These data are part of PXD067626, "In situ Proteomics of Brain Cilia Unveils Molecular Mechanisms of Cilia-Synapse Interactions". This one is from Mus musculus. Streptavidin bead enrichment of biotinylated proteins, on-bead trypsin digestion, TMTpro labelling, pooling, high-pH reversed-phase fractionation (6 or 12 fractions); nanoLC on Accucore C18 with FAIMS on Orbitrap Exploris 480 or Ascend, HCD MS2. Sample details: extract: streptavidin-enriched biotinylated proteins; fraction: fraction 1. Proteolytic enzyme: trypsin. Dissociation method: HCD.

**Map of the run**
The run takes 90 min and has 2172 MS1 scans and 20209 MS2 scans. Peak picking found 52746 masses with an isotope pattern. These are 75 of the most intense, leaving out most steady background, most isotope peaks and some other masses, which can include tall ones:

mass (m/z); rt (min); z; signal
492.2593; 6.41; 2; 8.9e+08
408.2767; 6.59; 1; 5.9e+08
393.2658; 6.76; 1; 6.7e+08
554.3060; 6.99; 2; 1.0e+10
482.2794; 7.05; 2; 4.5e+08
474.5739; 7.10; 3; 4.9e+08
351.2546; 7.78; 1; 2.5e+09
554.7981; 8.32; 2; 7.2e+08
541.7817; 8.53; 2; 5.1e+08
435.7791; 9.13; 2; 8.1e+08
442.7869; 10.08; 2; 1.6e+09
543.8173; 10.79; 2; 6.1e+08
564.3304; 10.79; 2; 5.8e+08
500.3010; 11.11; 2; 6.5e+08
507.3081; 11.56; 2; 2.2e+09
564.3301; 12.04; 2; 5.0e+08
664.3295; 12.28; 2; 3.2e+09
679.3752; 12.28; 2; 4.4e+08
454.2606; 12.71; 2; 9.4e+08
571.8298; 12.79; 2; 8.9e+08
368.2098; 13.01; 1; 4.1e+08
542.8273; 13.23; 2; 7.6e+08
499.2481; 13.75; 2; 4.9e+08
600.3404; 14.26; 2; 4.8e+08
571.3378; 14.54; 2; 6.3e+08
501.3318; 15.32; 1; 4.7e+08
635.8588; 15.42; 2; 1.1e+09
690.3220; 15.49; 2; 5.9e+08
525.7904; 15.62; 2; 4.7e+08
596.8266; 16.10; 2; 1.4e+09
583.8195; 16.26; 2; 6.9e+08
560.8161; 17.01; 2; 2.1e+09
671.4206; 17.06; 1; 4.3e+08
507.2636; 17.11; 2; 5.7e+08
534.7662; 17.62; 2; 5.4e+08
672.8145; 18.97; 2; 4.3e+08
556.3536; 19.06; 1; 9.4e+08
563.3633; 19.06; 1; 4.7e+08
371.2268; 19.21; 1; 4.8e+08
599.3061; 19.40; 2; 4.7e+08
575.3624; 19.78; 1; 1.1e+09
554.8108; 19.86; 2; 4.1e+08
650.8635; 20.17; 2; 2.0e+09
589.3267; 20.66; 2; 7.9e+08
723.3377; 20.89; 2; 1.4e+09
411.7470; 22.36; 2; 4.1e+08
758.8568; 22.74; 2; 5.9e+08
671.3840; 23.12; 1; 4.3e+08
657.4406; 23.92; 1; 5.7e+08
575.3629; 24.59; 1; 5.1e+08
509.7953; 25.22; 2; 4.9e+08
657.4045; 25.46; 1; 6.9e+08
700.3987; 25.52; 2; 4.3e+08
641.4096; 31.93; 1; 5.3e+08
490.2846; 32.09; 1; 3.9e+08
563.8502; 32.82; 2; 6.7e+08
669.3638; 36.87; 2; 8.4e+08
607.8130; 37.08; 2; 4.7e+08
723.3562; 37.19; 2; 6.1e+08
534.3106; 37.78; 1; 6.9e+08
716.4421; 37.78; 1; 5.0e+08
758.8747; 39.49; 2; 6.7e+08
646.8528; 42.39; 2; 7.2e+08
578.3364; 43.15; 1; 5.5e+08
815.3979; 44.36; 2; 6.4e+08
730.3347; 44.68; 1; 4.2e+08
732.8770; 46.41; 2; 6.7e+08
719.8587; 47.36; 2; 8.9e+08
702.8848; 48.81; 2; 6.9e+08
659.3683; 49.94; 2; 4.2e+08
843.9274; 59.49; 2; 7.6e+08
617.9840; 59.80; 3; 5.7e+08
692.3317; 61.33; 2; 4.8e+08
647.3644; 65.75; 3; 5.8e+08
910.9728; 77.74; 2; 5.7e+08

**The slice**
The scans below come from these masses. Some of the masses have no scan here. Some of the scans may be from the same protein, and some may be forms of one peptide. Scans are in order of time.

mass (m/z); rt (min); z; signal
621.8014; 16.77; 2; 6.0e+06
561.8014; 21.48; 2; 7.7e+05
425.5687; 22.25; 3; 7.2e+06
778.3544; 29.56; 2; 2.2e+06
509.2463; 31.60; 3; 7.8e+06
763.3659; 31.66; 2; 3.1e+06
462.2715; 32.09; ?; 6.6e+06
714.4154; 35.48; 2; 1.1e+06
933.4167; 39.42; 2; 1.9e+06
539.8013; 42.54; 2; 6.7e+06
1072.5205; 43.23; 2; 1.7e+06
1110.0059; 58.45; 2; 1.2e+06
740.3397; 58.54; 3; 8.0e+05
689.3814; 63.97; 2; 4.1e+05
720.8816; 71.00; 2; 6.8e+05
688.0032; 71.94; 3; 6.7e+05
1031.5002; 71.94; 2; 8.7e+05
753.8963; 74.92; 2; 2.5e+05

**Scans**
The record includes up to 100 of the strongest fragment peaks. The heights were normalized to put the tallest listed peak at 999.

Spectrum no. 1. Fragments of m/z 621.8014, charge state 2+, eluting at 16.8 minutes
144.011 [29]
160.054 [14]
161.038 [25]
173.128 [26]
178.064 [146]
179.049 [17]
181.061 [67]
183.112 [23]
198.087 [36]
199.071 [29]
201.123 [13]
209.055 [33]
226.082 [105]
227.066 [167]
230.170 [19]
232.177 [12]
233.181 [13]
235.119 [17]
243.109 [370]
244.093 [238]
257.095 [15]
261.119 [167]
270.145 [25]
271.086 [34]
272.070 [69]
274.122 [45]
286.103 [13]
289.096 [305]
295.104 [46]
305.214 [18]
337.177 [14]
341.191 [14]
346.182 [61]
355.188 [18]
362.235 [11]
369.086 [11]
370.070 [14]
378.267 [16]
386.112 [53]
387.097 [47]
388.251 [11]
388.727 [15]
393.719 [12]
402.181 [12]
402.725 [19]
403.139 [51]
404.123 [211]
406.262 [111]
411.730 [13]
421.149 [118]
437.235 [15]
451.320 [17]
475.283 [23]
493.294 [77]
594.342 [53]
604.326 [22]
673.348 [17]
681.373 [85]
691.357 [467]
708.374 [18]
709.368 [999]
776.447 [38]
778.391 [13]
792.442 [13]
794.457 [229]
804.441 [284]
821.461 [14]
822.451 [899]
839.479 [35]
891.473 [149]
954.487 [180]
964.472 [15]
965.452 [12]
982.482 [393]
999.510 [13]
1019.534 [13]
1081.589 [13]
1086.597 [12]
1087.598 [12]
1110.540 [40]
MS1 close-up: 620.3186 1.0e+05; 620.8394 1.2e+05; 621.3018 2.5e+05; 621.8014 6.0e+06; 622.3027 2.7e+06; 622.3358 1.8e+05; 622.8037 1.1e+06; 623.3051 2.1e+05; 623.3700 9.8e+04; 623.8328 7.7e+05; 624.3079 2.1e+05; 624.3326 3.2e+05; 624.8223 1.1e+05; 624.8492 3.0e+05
Best hit: (tmtpro)-TSESLC(cam)QN
Estimated probability: 99%
Protein: Exportin-1 (Xpo1, Q6P5F9)
Fragment annotation:
- 261.12: y2
- 421.15: y3
- 406.26: b1
- 493.29: b2
- 709.37: b4
- 822.45: b5
- 982.48: b6
- 1110.54: b7
- 243.11: y2-H2O
- 244.09: y2-NH3
- 403.14: y3-H2O
- 404.12: y3-NH3
- 475.28: b2-H2O
- 604.33: b3-H2O
- 691.36: b4-H2O
- 804.44: b5-H2O
- 964.47: b6-H2O
- 378.27: a1
- 594.34: a3
- 681.37: a4
- 794.46: a5
- 954.49: a6
- 173.13: internal SL-CO
- 183.11: internal SL-H2O
- 201.12: internal SL
- 274.12: internal LC(cam)
- 289.10: internal C(cam)Q
- 402.18: internal LC(cam)Q
- 305.21: intact tag

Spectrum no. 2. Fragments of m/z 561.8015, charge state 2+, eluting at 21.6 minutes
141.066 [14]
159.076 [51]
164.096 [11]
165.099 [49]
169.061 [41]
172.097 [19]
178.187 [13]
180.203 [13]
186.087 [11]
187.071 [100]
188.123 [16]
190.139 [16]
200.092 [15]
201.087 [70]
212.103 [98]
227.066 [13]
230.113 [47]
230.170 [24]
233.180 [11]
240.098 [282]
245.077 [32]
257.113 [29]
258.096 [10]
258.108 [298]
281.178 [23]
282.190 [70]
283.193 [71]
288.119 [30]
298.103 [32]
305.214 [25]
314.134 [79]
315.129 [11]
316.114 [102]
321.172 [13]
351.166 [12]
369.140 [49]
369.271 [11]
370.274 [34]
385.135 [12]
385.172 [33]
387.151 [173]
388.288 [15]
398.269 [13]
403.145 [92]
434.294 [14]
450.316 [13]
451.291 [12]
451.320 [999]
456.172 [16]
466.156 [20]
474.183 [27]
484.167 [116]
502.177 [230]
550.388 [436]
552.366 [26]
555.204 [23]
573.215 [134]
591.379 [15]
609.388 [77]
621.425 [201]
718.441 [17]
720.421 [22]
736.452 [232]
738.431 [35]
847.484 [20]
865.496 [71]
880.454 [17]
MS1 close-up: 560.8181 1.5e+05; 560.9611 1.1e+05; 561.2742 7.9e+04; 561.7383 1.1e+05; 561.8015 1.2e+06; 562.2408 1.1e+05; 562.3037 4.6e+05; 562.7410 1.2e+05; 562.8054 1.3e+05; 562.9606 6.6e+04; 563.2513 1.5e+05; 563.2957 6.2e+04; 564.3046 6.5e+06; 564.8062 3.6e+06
Best hit: (ac)-GSAEDAVK(tmtpro)
Estimated probability: 99%
Protein: Small G protein signaling modulator 2 (Sgsm2, Q80U12)
Fragment annotation:
- 451.32: y1
- 550.39: y2
- 621.43: y3
- 736.45: y4
- 865.50: y5
- 187.07: b2
- 258.11: b3
- 387.15: b4
- 502.18: b5
- 573.22: b6
- 434.29: y1-NH3
- 718.44: y4-H2O
- 847.48: y5-H2O
- 169.06: b2-H2O
- 240.10: b3-H2O
- 369.14: b4-H2O
- 484.17: b5-H2O
- 555.20: b6-H2O
- 159.08: a2
- 230.11: a3
- 474.18: a5
- 201.09: internal AE
- 227.07: internal ED-H2O
- 245.08: internal ED
- 288.12: internal SAE
- 298.10: internal AED-H2O
- 316.11: internal AED
- 403.15: internal SAED
- 305.21: intact tag

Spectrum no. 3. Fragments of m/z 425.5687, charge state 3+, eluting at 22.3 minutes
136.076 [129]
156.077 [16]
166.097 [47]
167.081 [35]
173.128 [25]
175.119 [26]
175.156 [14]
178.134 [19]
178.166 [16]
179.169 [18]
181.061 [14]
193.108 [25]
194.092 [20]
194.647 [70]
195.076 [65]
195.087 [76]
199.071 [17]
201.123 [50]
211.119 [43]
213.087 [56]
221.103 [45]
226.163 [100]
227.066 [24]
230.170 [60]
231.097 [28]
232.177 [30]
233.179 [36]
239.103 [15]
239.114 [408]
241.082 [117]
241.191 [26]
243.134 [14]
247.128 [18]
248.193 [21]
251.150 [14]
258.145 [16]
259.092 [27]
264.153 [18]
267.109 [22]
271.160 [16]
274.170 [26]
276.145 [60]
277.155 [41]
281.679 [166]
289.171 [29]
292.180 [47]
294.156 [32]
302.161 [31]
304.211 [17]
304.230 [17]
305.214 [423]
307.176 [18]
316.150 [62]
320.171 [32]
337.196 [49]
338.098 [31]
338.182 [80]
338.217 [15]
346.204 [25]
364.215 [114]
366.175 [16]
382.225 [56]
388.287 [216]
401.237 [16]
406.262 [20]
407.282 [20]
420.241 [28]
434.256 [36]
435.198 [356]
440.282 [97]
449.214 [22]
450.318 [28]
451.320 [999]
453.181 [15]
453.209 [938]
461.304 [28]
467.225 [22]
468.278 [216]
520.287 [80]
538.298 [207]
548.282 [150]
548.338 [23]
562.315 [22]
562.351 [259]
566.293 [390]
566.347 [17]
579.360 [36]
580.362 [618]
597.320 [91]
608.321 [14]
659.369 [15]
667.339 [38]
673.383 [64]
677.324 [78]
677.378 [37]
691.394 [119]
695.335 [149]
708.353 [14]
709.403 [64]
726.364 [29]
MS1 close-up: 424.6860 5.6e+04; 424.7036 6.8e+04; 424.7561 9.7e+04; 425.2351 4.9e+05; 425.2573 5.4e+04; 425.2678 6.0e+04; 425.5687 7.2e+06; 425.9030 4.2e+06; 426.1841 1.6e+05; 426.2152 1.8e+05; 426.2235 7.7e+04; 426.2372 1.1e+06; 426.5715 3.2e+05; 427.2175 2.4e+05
Best hit: HTVDIEEK(tmtpro)
Estimated probability: 99%
Protein: Septin-5 (Septin5, Q9Z2Q6)
Fragment annotation:
- 451.32: y1
- 226.16: y1++
- 580.36: y2
- 709.40: y3
- 239.11: b2
- 338.18: b3
- 453.21: b4
- 566.29: b5
- 695.34: b6
- 562.35: y2-H2O
- 281.68: y2-H2O++
- 691.39: y3-H2O
- 346.20: y3-H2O++
- 221.10: b2-H2O
- 320.17: b3-H2O
- 435.20: b4-H2O
- 548.28: b5-H2O
- 677.32: b6-H2O
- 211.12: a2
- 538.30: a5
- 667.34: a6
- 173.13: internal TV-CO
- 201.12: internal TV
- 231.10: internal EE-CO
- 241.08: internal EE-H2O
- 243.13: internal IE
- 259.09: internal EE
- 316.15: internal TVD
- 305.21: intact tag

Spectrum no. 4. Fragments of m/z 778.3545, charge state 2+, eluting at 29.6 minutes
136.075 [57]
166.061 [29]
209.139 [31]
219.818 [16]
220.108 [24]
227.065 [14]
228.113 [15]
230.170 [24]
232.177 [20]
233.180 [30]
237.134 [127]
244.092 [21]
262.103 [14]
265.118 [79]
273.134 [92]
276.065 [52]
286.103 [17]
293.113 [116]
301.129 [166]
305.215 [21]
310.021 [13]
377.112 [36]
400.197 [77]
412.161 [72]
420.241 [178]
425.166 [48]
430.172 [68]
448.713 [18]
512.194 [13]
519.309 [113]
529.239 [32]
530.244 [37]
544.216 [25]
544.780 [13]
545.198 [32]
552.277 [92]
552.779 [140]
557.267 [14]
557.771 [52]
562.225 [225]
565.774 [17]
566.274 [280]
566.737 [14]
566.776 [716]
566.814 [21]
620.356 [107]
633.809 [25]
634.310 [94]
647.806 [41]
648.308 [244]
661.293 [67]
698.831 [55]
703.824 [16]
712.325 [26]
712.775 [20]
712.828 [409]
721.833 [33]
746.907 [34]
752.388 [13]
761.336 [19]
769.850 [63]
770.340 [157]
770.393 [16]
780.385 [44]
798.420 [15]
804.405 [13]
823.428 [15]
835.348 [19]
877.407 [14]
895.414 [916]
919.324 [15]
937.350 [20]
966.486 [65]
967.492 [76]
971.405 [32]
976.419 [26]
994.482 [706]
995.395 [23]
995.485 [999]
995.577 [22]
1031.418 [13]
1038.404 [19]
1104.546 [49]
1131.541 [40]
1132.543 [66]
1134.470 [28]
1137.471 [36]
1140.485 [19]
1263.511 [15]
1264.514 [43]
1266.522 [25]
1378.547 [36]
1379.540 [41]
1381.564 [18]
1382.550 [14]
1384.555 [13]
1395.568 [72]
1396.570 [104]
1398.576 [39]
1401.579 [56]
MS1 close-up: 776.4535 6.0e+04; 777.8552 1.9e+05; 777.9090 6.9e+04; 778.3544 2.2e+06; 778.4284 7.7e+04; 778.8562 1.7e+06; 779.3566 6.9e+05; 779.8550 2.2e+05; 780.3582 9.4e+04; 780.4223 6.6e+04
Best hit: (tmtpro)-DVTC(cam)DVHYEN
Estimated probability: 99%
Protein: Septin-5 (Septin5, Q9Z2Q6)
Fragment annotation:
- 262.10: y2
- 425.17: y3
- 562.23: y4
- 661.29: y5
- 420.24: b1
- 519.31: b2
- 620.36: b3
- 780.39: b4
- 895.41: b5
- 994.48: b6
- 1131.54: b7
- 566.27: b7++
- 647.81: b8++
- 712.33: b9++
- 244.09: y2-H2O
- 544.22: y4-H2O
- 545.20: y4-NH3
- 919.32: y7-NH3
- 877.41: b5-H2O
- 557.27: b7-H2O++
- 752.39: a4
- 966.49: a6
- 377.11: internal TC(cam)D
- 400.20: internal VHY
- 412.16: internal HYE-H2O
- 430.17: internal HYE
- 512.19: internal C(cam)DVH
- 529.24: internal VHYE
- 136.08: immonium Y
- 305.22: intact tag
- 967.49: a6 iso1

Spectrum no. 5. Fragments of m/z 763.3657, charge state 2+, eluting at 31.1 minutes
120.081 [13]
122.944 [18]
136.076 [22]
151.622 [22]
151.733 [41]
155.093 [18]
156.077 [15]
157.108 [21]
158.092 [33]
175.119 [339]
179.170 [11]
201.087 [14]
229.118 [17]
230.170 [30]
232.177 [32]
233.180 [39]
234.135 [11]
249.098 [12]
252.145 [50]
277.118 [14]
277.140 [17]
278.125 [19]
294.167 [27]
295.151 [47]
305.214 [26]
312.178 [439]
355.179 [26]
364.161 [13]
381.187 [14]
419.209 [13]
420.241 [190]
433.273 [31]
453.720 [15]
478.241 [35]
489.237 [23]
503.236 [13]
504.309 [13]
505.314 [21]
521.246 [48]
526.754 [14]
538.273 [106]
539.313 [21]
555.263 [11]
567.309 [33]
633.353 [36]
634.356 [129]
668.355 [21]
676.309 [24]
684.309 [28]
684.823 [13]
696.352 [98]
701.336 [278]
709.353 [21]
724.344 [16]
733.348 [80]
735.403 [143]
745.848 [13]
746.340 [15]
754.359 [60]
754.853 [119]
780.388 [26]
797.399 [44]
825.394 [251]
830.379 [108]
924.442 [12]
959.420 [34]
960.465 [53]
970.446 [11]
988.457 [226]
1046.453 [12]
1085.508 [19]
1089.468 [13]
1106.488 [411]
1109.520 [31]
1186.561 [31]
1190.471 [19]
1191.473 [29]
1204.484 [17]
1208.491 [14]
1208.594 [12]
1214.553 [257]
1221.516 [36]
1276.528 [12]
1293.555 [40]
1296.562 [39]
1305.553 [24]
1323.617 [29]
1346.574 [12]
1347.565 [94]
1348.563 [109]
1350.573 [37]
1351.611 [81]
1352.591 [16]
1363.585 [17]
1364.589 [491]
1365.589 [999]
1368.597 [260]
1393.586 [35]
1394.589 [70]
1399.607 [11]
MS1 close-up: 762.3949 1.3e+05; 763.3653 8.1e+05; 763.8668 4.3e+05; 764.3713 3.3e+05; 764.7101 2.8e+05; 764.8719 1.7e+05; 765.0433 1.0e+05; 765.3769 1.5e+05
Best hit: (tmtpro)-DFEEYPEHR
Estimated probability: 99%
Protein: Exportin-1 (Xpo1, Q6P5F9)
Fragment annotation:
- 175.12: y1
- 312.18: y2
- 538.27: y4
- 701.34: y5
- 830.38: y6
- 959.42: y7
- 1106.49: y8
- 420.24: b1
- 567.31: b2
- 696.35: b3
- 825.39: b4
- 988.46: b5
- 1085.51: b6
- 1214.55: b7
- 1351.61: b8
- 676.31: b8++
- 157.11: y1-H2O
- 158.09: y1-NH3
- 294.17: y2-H2O
- 295.15: y2-NH3
- 521.25: y4-NH3
- 684.31: y5-NH3
- 1089.47: y8-NH3
- 970.45: b5-H2O
- 539.31: a2
- 668.36: a3
- 797.40: a4
- 960.47: a5
- 1186.56: a7
- 1323.62: a8
- 754.36: precursor-H2O++
- 754.85: precursor-NH3++
- 277.12: internal FE
- 364.16: internal PEH
- 120.08: immonium F
- 136.08: immonium Y
- 305.21: intact tag

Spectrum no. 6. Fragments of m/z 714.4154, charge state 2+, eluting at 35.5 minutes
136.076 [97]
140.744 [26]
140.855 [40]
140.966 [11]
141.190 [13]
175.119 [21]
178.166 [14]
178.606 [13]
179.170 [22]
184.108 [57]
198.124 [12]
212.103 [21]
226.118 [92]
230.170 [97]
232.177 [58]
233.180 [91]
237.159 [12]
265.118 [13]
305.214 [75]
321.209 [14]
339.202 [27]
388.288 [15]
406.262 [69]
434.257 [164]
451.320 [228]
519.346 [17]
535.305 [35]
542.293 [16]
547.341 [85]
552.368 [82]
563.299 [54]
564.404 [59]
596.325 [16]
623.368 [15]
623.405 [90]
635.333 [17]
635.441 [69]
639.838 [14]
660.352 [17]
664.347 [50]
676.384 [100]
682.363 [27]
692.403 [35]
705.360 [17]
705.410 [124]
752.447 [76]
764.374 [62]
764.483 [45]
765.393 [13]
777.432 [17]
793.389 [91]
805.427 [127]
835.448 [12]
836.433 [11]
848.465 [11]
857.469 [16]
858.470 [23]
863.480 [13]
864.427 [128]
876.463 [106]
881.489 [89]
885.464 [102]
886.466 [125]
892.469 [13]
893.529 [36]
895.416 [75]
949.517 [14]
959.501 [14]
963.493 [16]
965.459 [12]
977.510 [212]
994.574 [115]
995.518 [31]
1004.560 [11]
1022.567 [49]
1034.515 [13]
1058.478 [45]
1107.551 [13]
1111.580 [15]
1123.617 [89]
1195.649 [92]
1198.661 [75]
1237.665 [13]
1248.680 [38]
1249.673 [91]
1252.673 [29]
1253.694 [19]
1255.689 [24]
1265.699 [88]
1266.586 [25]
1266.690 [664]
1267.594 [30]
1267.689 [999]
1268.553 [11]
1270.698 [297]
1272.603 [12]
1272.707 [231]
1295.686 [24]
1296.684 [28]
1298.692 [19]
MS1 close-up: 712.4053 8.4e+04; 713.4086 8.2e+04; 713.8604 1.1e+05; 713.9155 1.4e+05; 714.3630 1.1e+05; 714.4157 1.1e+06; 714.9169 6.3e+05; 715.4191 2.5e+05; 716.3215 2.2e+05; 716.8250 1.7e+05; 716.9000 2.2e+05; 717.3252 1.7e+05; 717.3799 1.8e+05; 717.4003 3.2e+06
Best hit: (tmtpro)-EIEEATK(tmtpro)
Estimated probability: 50%
Other contenders: (tmtpro)-ELEEATK(tmtpro), probability 50%
Protein: RING finger protein 225 (Rnf225, Q9D7D1) (or a close relative)
Fragment annotation under the best match:
- 451.32: y1
- 552.37: y2
- 623.41: y3
- 752.45: y4
- 881.49: y5
- 994.57: y6
- 434.26: b1
- 547.34: b2
- 676.38: b3
- 805.43: b4
- 876.46: b5
- 977.51: b6
- 863.48: y5-H2O
- 959.50: b6-H2O
- 406.26: a1
- 519.35: a2
- 777.43: a4
- 848.47: a5
- 949.52: a6
- 705.41: precursor-H2O++
- 305.21: intact tag

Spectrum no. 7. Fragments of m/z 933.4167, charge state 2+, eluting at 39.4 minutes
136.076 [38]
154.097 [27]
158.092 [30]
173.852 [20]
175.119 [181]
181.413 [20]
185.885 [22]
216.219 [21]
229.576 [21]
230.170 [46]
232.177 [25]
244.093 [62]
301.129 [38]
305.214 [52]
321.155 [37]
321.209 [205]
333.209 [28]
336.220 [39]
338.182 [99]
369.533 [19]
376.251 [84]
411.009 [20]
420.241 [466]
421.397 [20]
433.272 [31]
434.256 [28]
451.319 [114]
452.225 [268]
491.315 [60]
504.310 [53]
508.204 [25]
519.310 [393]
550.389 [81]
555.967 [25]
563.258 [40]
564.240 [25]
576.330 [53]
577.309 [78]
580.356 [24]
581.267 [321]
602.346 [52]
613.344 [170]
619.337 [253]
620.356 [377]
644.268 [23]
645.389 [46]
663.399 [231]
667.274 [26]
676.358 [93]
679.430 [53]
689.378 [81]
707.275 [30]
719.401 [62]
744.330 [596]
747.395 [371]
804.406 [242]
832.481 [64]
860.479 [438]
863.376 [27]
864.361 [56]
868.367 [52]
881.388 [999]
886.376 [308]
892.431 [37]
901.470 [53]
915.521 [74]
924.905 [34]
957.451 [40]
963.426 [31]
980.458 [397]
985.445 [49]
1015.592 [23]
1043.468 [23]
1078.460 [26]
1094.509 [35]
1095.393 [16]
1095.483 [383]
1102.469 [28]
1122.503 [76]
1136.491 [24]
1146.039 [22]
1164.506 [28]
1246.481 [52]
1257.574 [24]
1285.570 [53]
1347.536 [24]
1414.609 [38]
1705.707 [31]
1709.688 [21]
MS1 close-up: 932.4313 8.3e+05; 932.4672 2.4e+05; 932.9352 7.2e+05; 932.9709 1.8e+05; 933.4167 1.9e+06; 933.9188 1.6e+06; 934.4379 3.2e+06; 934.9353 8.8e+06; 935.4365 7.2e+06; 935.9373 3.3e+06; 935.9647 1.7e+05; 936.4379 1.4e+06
Against scan 4, the neutral mass is about 310.12 Da heavier. Shared peaks include that scan's b1, b2 and b3.
Best hit: (tmtpro)-DVTC(triox)DVHYENYR
Estimated probability: 90%
Protein: Septin-5 (Septin5, Q9Z2Q6)
Fragment annotation:
- 175.12: y1
- 338.18: y2
- 452.23: y3
- 581.27: y4
- 744.33: y5
- 881.39: y6
- 980.46: y7
- 1095.48: y8
- 1246.48: y9
- 1347.54: y10
- 420.24: b1
- 519.31: b2
- 620.36: b3
- 886.38: b5
- 985.45: b6
- 1122.50: b7
- 1285.57: b8
- 1414.61: b9
- 158.09: y1-NH3
- 321.16: y2-NH3
- 563.26: y4-H2O
- 564.24: y4-NH3
- 863.38: y6-H2O
- 864.36: y6-NH3
- 963.43: y7-NH3
- 1078.46: y8-NH3
- 602.35: b3-H2O
- 868.37: b5-H2O
- 491.32: a2
- 957.45: a6
- 1094.51: a7
- 1257.57: a8
- 924.91: precursor-NH3++
- 244.09: internal EN
- 301.13: internal HY
- 136.08: immonium Y
- 305.21: intact tag

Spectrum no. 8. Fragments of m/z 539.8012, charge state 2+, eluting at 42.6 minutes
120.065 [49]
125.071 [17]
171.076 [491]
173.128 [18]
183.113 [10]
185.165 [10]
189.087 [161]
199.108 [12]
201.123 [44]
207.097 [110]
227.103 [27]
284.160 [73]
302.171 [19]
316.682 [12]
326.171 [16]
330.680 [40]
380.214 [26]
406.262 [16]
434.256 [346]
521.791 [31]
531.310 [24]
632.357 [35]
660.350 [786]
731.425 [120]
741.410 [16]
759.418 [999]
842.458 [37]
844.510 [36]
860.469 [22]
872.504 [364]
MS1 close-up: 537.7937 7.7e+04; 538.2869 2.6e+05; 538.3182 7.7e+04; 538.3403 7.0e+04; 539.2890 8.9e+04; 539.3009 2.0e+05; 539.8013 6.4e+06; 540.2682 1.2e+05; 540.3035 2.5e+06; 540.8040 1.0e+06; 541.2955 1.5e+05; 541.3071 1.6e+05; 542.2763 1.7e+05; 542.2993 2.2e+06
Best hit: (tmtpro)-EPEVLST
Estimated probability: 99%
Protein: Exportin-1 (Xpo1, Q6P5F9)
Fragment annotation:
- 120.07: y1
- 207.10: y2
- 434.26: b1
- 531.31: b2
- 660.35: b3
- 759.42: b4
- 872.50: b5
- 189.09: y2-H2O
- 302.17: y3-H2O
- 741.41: b4-H2O
- 406.26: a1
- 632.36: a3
- 731.43: a4
- 844.51: a5
- 173.13: internal LS-CO
- 183.11: internal LS-H2O
- 199.11: internal PE-CO
- 201.12: internal LS
- 227.10: internal PE
- 326.17: internal PEV

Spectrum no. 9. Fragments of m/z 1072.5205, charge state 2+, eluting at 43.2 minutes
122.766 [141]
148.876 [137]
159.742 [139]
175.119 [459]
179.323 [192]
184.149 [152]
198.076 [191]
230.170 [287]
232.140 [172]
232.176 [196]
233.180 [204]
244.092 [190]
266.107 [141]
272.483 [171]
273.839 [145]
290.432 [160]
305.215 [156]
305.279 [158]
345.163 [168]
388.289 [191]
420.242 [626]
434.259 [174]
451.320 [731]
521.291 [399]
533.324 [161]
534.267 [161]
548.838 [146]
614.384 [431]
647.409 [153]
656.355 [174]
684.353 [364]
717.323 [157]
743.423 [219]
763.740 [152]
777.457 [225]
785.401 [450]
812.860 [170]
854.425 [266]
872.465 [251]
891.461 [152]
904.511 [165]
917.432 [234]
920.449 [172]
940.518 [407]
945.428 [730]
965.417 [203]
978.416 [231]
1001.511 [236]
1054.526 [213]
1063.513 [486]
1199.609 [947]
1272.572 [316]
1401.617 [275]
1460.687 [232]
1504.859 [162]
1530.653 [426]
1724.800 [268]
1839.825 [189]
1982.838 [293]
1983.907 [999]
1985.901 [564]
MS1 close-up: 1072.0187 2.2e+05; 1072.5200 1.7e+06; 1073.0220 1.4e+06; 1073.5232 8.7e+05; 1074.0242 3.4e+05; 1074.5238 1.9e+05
Best hit: (tmtpro)-DTYTC(cam)PTEEEYK(tmtpro)
Estimated probability: 99%
Protein: Geranylgeranyl pyrophosphate synthase (Ggps1, Q9WTN0)
Fragment annotation:
- 451.32: y1
- 614.38: y2
- 743.42: y3
- 872.47: y4
- 1001.51: y5
- 1199.61: y7
- 1460.69: y9
- 1724.80: y11
- 420.24: b1
- 521.29: b2
- 684.35: b3
- 785.40: b4
- 945.43: b5
- 1272.57: b8
- 1401.62: b9
- 1530.65: b10
- 656.36: a3
- 917.43: a5
- 1063.51: precursor-H2O++
- 305.22: intact tag

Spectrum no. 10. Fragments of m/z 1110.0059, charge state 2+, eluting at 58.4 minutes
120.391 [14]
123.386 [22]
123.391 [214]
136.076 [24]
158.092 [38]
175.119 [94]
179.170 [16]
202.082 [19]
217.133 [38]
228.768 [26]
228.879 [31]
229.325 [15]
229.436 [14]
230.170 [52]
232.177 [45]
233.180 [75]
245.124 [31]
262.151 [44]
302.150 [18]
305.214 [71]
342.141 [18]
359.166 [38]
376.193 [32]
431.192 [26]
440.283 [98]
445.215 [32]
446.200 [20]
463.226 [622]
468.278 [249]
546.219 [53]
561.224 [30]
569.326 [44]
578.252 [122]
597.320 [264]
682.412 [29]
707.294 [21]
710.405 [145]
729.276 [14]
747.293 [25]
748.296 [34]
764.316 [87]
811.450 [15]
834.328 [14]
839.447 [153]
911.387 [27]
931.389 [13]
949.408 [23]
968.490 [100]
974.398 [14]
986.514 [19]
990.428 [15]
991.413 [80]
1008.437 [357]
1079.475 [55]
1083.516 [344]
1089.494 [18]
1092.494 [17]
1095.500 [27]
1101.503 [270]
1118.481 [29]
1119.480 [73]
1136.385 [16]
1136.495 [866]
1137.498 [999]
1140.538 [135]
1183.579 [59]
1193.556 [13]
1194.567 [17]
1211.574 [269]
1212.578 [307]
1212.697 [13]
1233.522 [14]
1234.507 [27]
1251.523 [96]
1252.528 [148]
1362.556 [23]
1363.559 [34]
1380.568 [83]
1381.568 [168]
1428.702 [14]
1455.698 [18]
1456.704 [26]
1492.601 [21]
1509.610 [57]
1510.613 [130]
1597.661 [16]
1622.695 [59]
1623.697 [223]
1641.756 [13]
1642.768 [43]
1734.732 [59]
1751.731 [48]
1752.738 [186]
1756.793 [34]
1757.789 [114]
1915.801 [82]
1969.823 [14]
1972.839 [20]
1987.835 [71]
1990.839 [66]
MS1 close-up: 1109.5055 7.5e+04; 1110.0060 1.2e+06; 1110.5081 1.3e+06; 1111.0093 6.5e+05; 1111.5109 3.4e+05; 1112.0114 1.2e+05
Best hit: (tmtpro)-YELEEDGAPFGEDSNSR
Estimated probability: 99%
Protein: Nardilysin (Nrdc, Q8BHG1)
Fragment annotation:
- 175.12: y1
- 262.15: y2
- 376.19: y3
- 463.23: y4
- 578.25: y5
- 707.29: y6
- 764.32: y7
- 911.39: y8
- 1008.44: y9
- 1079.48: y10
- 1136.50: y11
- 1251.52: y12
- 1380.57: y13
- 1509.61: y14
- 1622.70: y15
- 1751.73: y16
- 468.28: b1
- 597.32: b2
- 710.41: b3
- 839.45: b4
- 968.49: b5
- 1083.52: b6
- 1140.54: b7
- 1211.57: b8
- 1455.70: b10
- 1641.76: b12
- 1756.79: b13
- 158.09: y1-NH3
- 245.12: y2-NH3
- 359.17: y3-NH3
- 445.22: y4-H2O
- 446.20: y4-NH3
- 561.22: y5-NH3
- 747.29: y7-NH3
- 990.43: y9-H2O
- 991.41: y9-NH3
- 1118.48: y11-H2O
- 1233.52: y12-H2O
- 1234.51: y12-NH3
- 1362.56: y13-H2O
- 1193.56: b8-H2O
- 440.28: a1
- 569.33: a2
- 682.41: a3
- 811.45: a4
- 1183.58: a8
- 1101.50: precursor-NH3++
- 202.08: internal SN
- 302.15: internal PFG
- 431.19: internal PFGE
- 546.22: internal PFGED
- 136.08: immonium Y
- 305.21: intact tag
- 1137.50: y11 iso1
- 1194.57: b8-H2O iso1
- 1212.58: b8 iso1
- 1252.53: y12 iso1
- 1363.56: y13-H2O iso1
- 1456.70: b10 iso1

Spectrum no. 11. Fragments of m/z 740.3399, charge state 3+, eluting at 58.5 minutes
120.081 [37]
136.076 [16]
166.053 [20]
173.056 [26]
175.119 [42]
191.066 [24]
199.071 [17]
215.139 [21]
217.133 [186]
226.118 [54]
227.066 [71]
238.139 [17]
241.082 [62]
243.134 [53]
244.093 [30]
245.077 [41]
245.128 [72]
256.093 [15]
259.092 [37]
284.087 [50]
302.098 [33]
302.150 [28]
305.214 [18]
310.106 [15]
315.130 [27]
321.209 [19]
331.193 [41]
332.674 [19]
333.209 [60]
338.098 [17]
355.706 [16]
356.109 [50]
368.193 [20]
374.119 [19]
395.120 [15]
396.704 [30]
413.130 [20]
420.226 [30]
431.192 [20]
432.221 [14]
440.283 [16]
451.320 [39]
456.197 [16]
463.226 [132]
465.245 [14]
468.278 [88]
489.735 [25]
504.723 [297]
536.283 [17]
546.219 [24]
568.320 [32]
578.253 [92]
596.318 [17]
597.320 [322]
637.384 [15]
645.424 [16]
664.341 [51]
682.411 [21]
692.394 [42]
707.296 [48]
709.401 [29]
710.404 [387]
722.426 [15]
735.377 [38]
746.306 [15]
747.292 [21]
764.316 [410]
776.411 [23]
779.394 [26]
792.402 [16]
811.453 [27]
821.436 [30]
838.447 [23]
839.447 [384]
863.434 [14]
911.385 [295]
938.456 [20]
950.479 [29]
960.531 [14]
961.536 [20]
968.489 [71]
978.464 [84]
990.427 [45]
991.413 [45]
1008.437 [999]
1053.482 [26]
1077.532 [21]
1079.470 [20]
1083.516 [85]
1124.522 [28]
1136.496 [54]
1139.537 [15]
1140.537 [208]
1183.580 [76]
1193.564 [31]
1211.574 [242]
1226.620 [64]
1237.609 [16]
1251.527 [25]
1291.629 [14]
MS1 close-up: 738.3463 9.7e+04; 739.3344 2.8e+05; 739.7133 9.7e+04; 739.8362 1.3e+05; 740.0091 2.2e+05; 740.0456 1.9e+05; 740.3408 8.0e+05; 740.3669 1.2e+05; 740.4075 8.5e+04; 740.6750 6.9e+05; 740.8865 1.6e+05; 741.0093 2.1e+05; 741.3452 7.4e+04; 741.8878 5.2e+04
Same neutral mass as scan 10, at another charge and at about the same time. Shared peaks include scan 10's y5, y6, y7, y8, y9, y10, y11 and y12.
Best hit: (tmtpro)-YELEEDGAPFGEDSNSR
Estimated probability: 99%
Protein: Nardilysin (Nrdc, Q8BHG1)
Fragment annotation:
- 175.12: y1
- 463.23: y4
- 578.25: y5
- 707.30: y6
- 764.32: y7
- 911.39: y8
- 456.20: y8++
- 1008.44: y9
- 504.72: y9++
- 1079.47: y10
- 1136.50: y11
- 1251.53: y12
- 468.28: b1
- 597.32: b2
- 710.40: b3
- 839.45: b4
- 968.49: b5
- 1083.52: b6
- 1140.54: b7
- 1211.57: b8
- 746.31: y7-H2O
- 747.29: y7-NH3
- 990.43: y9-H2O
- 991.41: y9-NH3
- 692.39: b3-H2O
- 821.44: b4-H2O
- 950.48: b5-H2O
- 1193.56: b8-H2O
- 440.28: a1
- 682.41: a3
- 811.45: a4
- 1183.58: a8
- 173.06: internal DG
- 215.14: internal EL-CO
- 217.13: internal PF-CO
- 226.12: internal GAP
- 227.07: internal ED-H2O
- 241.08: internal EE-H2O
- 243.13: internal EL
- 244.09: internal DGA
- 245.08: internal ED
- 245.13: internal PF
- 259.09: internal EE
- 284.09: internal EDG-H2O
- 302.10: internal EDG
- 302.15: internal PFG
- 356.11: internal EED-H2O
- 374.12: internal EED
- 431.19: internal PFGE
- 546.22: internal PFGED
- 120.08: immonium F
- 136.08: immonium Y
- 305.21: intact tag

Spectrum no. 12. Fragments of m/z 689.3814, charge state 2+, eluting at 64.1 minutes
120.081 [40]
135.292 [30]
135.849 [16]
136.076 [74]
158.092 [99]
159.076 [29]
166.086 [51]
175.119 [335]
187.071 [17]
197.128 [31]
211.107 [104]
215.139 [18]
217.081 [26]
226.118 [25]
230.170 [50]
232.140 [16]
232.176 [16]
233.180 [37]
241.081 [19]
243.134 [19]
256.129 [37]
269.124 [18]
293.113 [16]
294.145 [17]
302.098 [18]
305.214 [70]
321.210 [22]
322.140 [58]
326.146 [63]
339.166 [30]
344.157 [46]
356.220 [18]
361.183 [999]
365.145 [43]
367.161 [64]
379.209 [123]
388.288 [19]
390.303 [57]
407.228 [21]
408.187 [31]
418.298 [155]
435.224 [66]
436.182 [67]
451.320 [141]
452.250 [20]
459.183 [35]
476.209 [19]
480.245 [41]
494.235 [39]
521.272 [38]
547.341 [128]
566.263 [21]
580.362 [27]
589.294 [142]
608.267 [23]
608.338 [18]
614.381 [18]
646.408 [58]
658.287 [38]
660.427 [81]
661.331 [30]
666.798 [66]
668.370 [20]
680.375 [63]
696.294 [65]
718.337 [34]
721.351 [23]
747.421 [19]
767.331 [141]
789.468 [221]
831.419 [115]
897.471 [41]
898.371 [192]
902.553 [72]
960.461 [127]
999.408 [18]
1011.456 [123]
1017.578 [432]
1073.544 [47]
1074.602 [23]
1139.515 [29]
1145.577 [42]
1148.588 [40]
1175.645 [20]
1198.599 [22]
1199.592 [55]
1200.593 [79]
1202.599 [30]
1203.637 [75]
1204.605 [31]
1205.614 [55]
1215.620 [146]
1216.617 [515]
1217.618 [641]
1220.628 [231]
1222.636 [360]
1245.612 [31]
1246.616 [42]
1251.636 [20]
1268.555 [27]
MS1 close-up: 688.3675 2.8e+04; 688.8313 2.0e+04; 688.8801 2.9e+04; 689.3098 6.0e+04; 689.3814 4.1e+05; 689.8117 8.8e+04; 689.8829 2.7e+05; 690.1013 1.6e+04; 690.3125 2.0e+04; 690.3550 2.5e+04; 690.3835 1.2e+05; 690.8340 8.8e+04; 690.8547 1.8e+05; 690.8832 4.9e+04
Best hit: (tmtpro)-IELELDGER
Estimated probability: 99%
Protein: Diacylglycerol kinase epsilon (Dgke, Q9R1C6)
Fragment annotation:
- 175.12: y1
- 361.18: y3
- 476.21: y4
- 589.29: y5
- 718.34: y6
- 831.42: y7
- 960.46: y8
- 418.30: b1
- 547.34: b2
- 660.43: b3
- 789.47: b4
- 902.55: b5
- 1017.58: b6
- 1074.60: b7
- 1203.64: b8
- 158.09: y1-NH3
- 344.16: y3-NH3
- 459.18: y4-NH3
- 390.30: a1
- 1175.65: a8
- 680.38: precursor-H2O++
- 302.10: internal DGE
- 356.22: internal LEL
- 305.21: intact tag

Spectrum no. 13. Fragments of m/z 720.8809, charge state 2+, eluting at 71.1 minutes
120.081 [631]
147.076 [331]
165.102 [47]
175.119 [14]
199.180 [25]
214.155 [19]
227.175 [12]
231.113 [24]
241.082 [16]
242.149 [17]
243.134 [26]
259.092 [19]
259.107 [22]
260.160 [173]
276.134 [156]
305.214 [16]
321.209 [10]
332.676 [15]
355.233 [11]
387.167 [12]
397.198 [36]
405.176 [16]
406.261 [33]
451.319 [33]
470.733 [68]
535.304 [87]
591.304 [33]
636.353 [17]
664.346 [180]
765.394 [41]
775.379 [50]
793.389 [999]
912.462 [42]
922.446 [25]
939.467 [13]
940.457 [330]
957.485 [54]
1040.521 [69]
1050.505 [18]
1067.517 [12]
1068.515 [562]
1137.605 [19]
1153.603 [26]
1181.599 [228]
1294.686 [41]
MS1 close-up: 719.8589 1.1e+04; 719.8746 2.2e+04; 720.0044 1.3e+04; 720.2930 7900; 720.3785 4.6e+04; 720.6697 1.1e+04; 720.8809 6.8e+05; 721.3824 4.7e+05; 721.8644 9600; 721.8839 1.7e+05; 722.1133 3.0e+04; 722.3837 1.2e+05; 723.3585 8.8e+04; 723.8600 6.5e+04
Best hit: (tmtpro)-TEEEFQLLQ
Estimated probability: 99%
Protein: NLR family member X1 (Nlrx1, Q3TL44)
Fragment annotation:
- 147.08: y1
- 260.16: y2
- 406.26: b1
- 535.30: b2
- 664.35: b3
- 793.39: b4
- 940.46: b5
- 1068.52: b6
- 1181.60: b7
- 1294.69: b8
- 242.15: y2-H2O
- 243.13: y2-NH3
- 355.23: y3-H2O
- 775.38: b4-H2O
- 922.45: b5-H2O
- 1050.51: b6-H2O
- 636.35: a3
- 765.39: a4
- 912.46: a5
- 1040.52: a6
- 1153.60: a7
- 199.18: internal LL-CO
- 227.18: internal LL
- 241.08: internal EE-H2O
- 259.09: internal EE
- 276.13: internal FQ
- 387.17: internal EFQ-H2O
- 405.18: internal EFQ
- 120.08: immonium F
- 305.21: intact tag

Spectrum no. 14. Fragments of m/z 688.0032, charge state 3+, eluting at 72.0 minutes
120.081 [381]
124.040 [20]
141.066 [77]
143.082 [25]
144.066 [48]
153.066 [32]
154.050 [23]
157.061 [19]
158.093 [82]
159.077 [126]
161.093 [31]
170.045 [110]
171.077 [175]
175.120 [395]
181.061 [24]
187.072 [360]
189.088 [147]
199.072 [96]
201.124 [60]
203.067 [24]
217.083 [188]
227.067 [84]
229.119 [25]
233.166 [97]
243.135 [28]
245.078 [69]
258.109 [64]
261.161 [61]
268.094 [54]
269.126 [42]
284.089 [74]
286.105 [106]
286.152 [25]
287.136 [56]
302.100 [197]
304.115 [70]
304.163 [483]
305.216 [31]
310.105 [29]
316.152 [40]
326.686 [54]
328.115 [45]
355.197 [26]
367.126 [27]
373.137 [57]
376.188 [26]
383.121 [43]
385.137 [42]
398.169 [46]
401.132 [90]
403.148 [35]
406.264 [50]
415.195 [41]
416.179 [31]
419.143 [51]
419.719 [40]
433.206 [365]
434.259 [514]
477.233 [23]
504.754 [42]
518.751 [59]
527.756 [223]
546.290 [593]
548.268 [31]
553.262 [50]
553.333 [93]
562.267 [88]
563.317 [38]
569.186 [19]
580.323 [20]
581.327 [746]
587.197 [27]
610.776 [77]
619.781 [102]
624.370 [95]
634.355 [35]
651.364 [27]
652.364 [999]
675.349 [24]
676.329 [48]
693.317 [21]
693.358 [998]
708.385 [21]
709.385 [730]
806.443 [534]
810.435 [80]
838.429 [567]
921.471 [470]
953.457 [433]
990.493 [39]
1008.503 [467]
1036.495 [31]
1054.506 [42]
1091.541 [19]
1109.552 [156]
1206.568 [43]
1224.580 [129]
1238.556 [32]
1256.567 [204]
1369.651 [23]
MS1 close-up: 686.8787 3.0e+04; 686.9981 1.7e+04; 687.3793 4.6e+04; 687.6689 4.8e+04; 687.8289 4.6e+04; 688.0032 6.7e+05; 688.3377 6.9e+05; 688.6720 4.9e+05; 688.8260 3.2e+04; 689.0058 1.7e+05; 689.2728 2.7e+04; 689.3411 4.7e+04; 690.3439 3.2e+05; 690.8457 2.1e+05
Best hit: (tmtpro)-EFAGEDTSDLFLEER
Estimated probability: 99%
Protein: Exportin-1 (Xpo1, Q6P5F9)
Fragment annotation:
- 175.12: y1
- 304.16: y2
- 433.21: y3
- 546.29: y4
- 693.36: y5
- 806.44: y6
- 921.47: y7
- 1008.50: y8
- 504.75: y8++
- 1109.55: y9
- 1224.58: y10
- 434.26: b1
- 581.33: b2
- 652.36: b3
- 709.39: b4
- 838.43: b5
- 953.46: b6
- 1054.51: b7
- 1256.57: b9
- 1369.65: b10
- 158.09: y1-NH3
- 286.15: y2-H2O
- 287.14: y2-NH3
- 415.20: y3-H2O
- 416.18: y3-NH3
- 675.35: y5-H2O
- 676.33: y5-NH3
- 990.49: y8-H2O
- 1091.54: y9-H2O
- 1206.57: y10-H2O
- 563.32: b2-H2O
- 634.36: b3-H2O
- 1036.50: b7-H2O
- 1238.56: b9-H2O
- 406.26: a1
- 553.33: a2
- 624.37: a3
- 810.44: a5
- 159.08: internal GE-CO
- 161.09: internal TS-CO
- 171.08: internal TS-H2O
- 187.07: internal GE
- 189.09: internal TS
- 199.07: internal DT-H2O
- 201.12: internal DL-CO
- 203.07: internal SD
- 217.08: internal DT
- 227.07: internal ED-H2O
- 229.12: internal DL
- 233.17: internal LF-CO
- 243.14: internal LE
- 245.08: internal ED
- 258.11: internal AGE
- 261.16: internal LF
- 284.09: internal GED-H2O
- 286.11: internal DTS-H2O
- 302.10: internal GED
- 304.12: internal DTS
- 316.15: internal SDL
- 373.14: internal AGED
- 376.19: internal DLF
- 403.15: internal GEDT
- 419.14: internal DTSD
- 120.08: immonium F
- 305.22: intact tag

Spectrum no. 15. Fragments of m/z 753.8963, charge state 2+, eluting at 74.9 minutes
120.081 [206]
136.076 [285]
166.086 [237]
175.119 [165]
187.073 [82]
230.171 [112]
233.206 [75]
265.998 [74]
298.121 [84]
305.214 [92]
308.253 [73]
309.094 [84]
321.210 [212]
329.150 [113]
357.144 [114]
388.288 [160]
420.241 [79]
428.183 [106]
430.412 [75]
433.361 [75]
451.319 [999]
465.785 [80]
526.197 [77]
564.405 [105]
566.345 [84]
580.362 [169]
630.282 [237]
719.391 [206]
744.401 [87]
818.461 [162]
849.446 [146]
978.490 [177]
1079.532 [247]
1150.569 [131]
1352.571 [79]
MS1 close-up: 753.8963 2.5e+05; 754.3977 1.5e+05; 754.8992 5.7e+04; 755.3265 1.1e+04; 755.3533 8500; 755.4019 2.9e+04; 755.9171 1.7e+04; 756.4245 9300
Best hit: no reliable match

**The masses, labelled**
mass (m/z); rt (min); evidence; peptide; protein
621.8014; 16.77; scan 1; (tmtpro)-TSESLC(cam)QN; Xpo1
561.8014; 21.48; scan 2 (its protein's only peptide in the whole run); (ac)-GSAEDAVK(tmtpro); Sgsm2 (rests on one peptide)
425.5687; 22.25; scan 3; HTVDIEEK(tmtpro); Septin5
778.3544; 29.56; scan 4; (tmtpro)-DVTC(cam)DVHYEN; Septin5
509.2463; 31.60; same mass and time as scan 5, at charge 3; (tmtpro)-DFEEYPEHR; Xpo1
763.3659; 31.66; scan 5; (tmtpro)-DFEEYPEHR; Xpo1
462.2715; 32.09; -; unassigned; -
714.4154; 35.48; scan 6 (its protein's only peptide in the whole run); (tmtpro)-EIEEATK(tmtpro) (I or L uncertain); Rnf225 (or a close relative) (rests on one peptide)
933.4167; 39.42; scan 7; (tmtpro)-DVTC(triox)DVHYENYR; Septin5
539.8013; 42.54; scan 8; (tmtpro)-EPEVLST; Xpo1
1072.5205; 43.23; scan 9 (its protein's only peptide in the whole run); (tmtpro)-DTYTC(cam)PTEEEYK(tmtpro); Ggps1 (rests on one peptide)
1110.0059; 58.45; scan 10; (tmtpro)-YELEEDGAPFGEDSNSR; Nrdc
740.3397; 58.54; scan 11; (tmtpro)-YELEEDGAPFGEDSNSR; Nrdc
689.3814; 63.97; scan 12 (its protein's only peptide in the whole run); (tmtpro)-IELELDGER; Dgke (rests on one peptide)
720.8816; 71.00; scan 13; (tmtpro)-TEEEFQLLQ; Nlrx1
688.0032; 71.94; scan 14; (tmtpro)-EFAGEDTSDLFLEER; Xpo1
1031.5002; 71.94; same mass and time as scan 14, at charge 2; (tmtpro)-EFAGEDTSDLFLEER; Xpo1
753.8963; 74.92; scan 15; unassigned; -

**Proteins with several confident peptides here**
- Scans 1, 5, 8 and 14: 4 peptides of Exportin-1 (Xpo1, Q6P5F9). These scans cover residues 159-166, 797-803, 837-845 and 1024-1038 of its 1071 residues.
- Scans 3, 4 and 7: 3 peptides of Septin-5 (Septin5, Q9Z2Q6). These scans cover residues 91-98 and 297-308 of its 369 residues.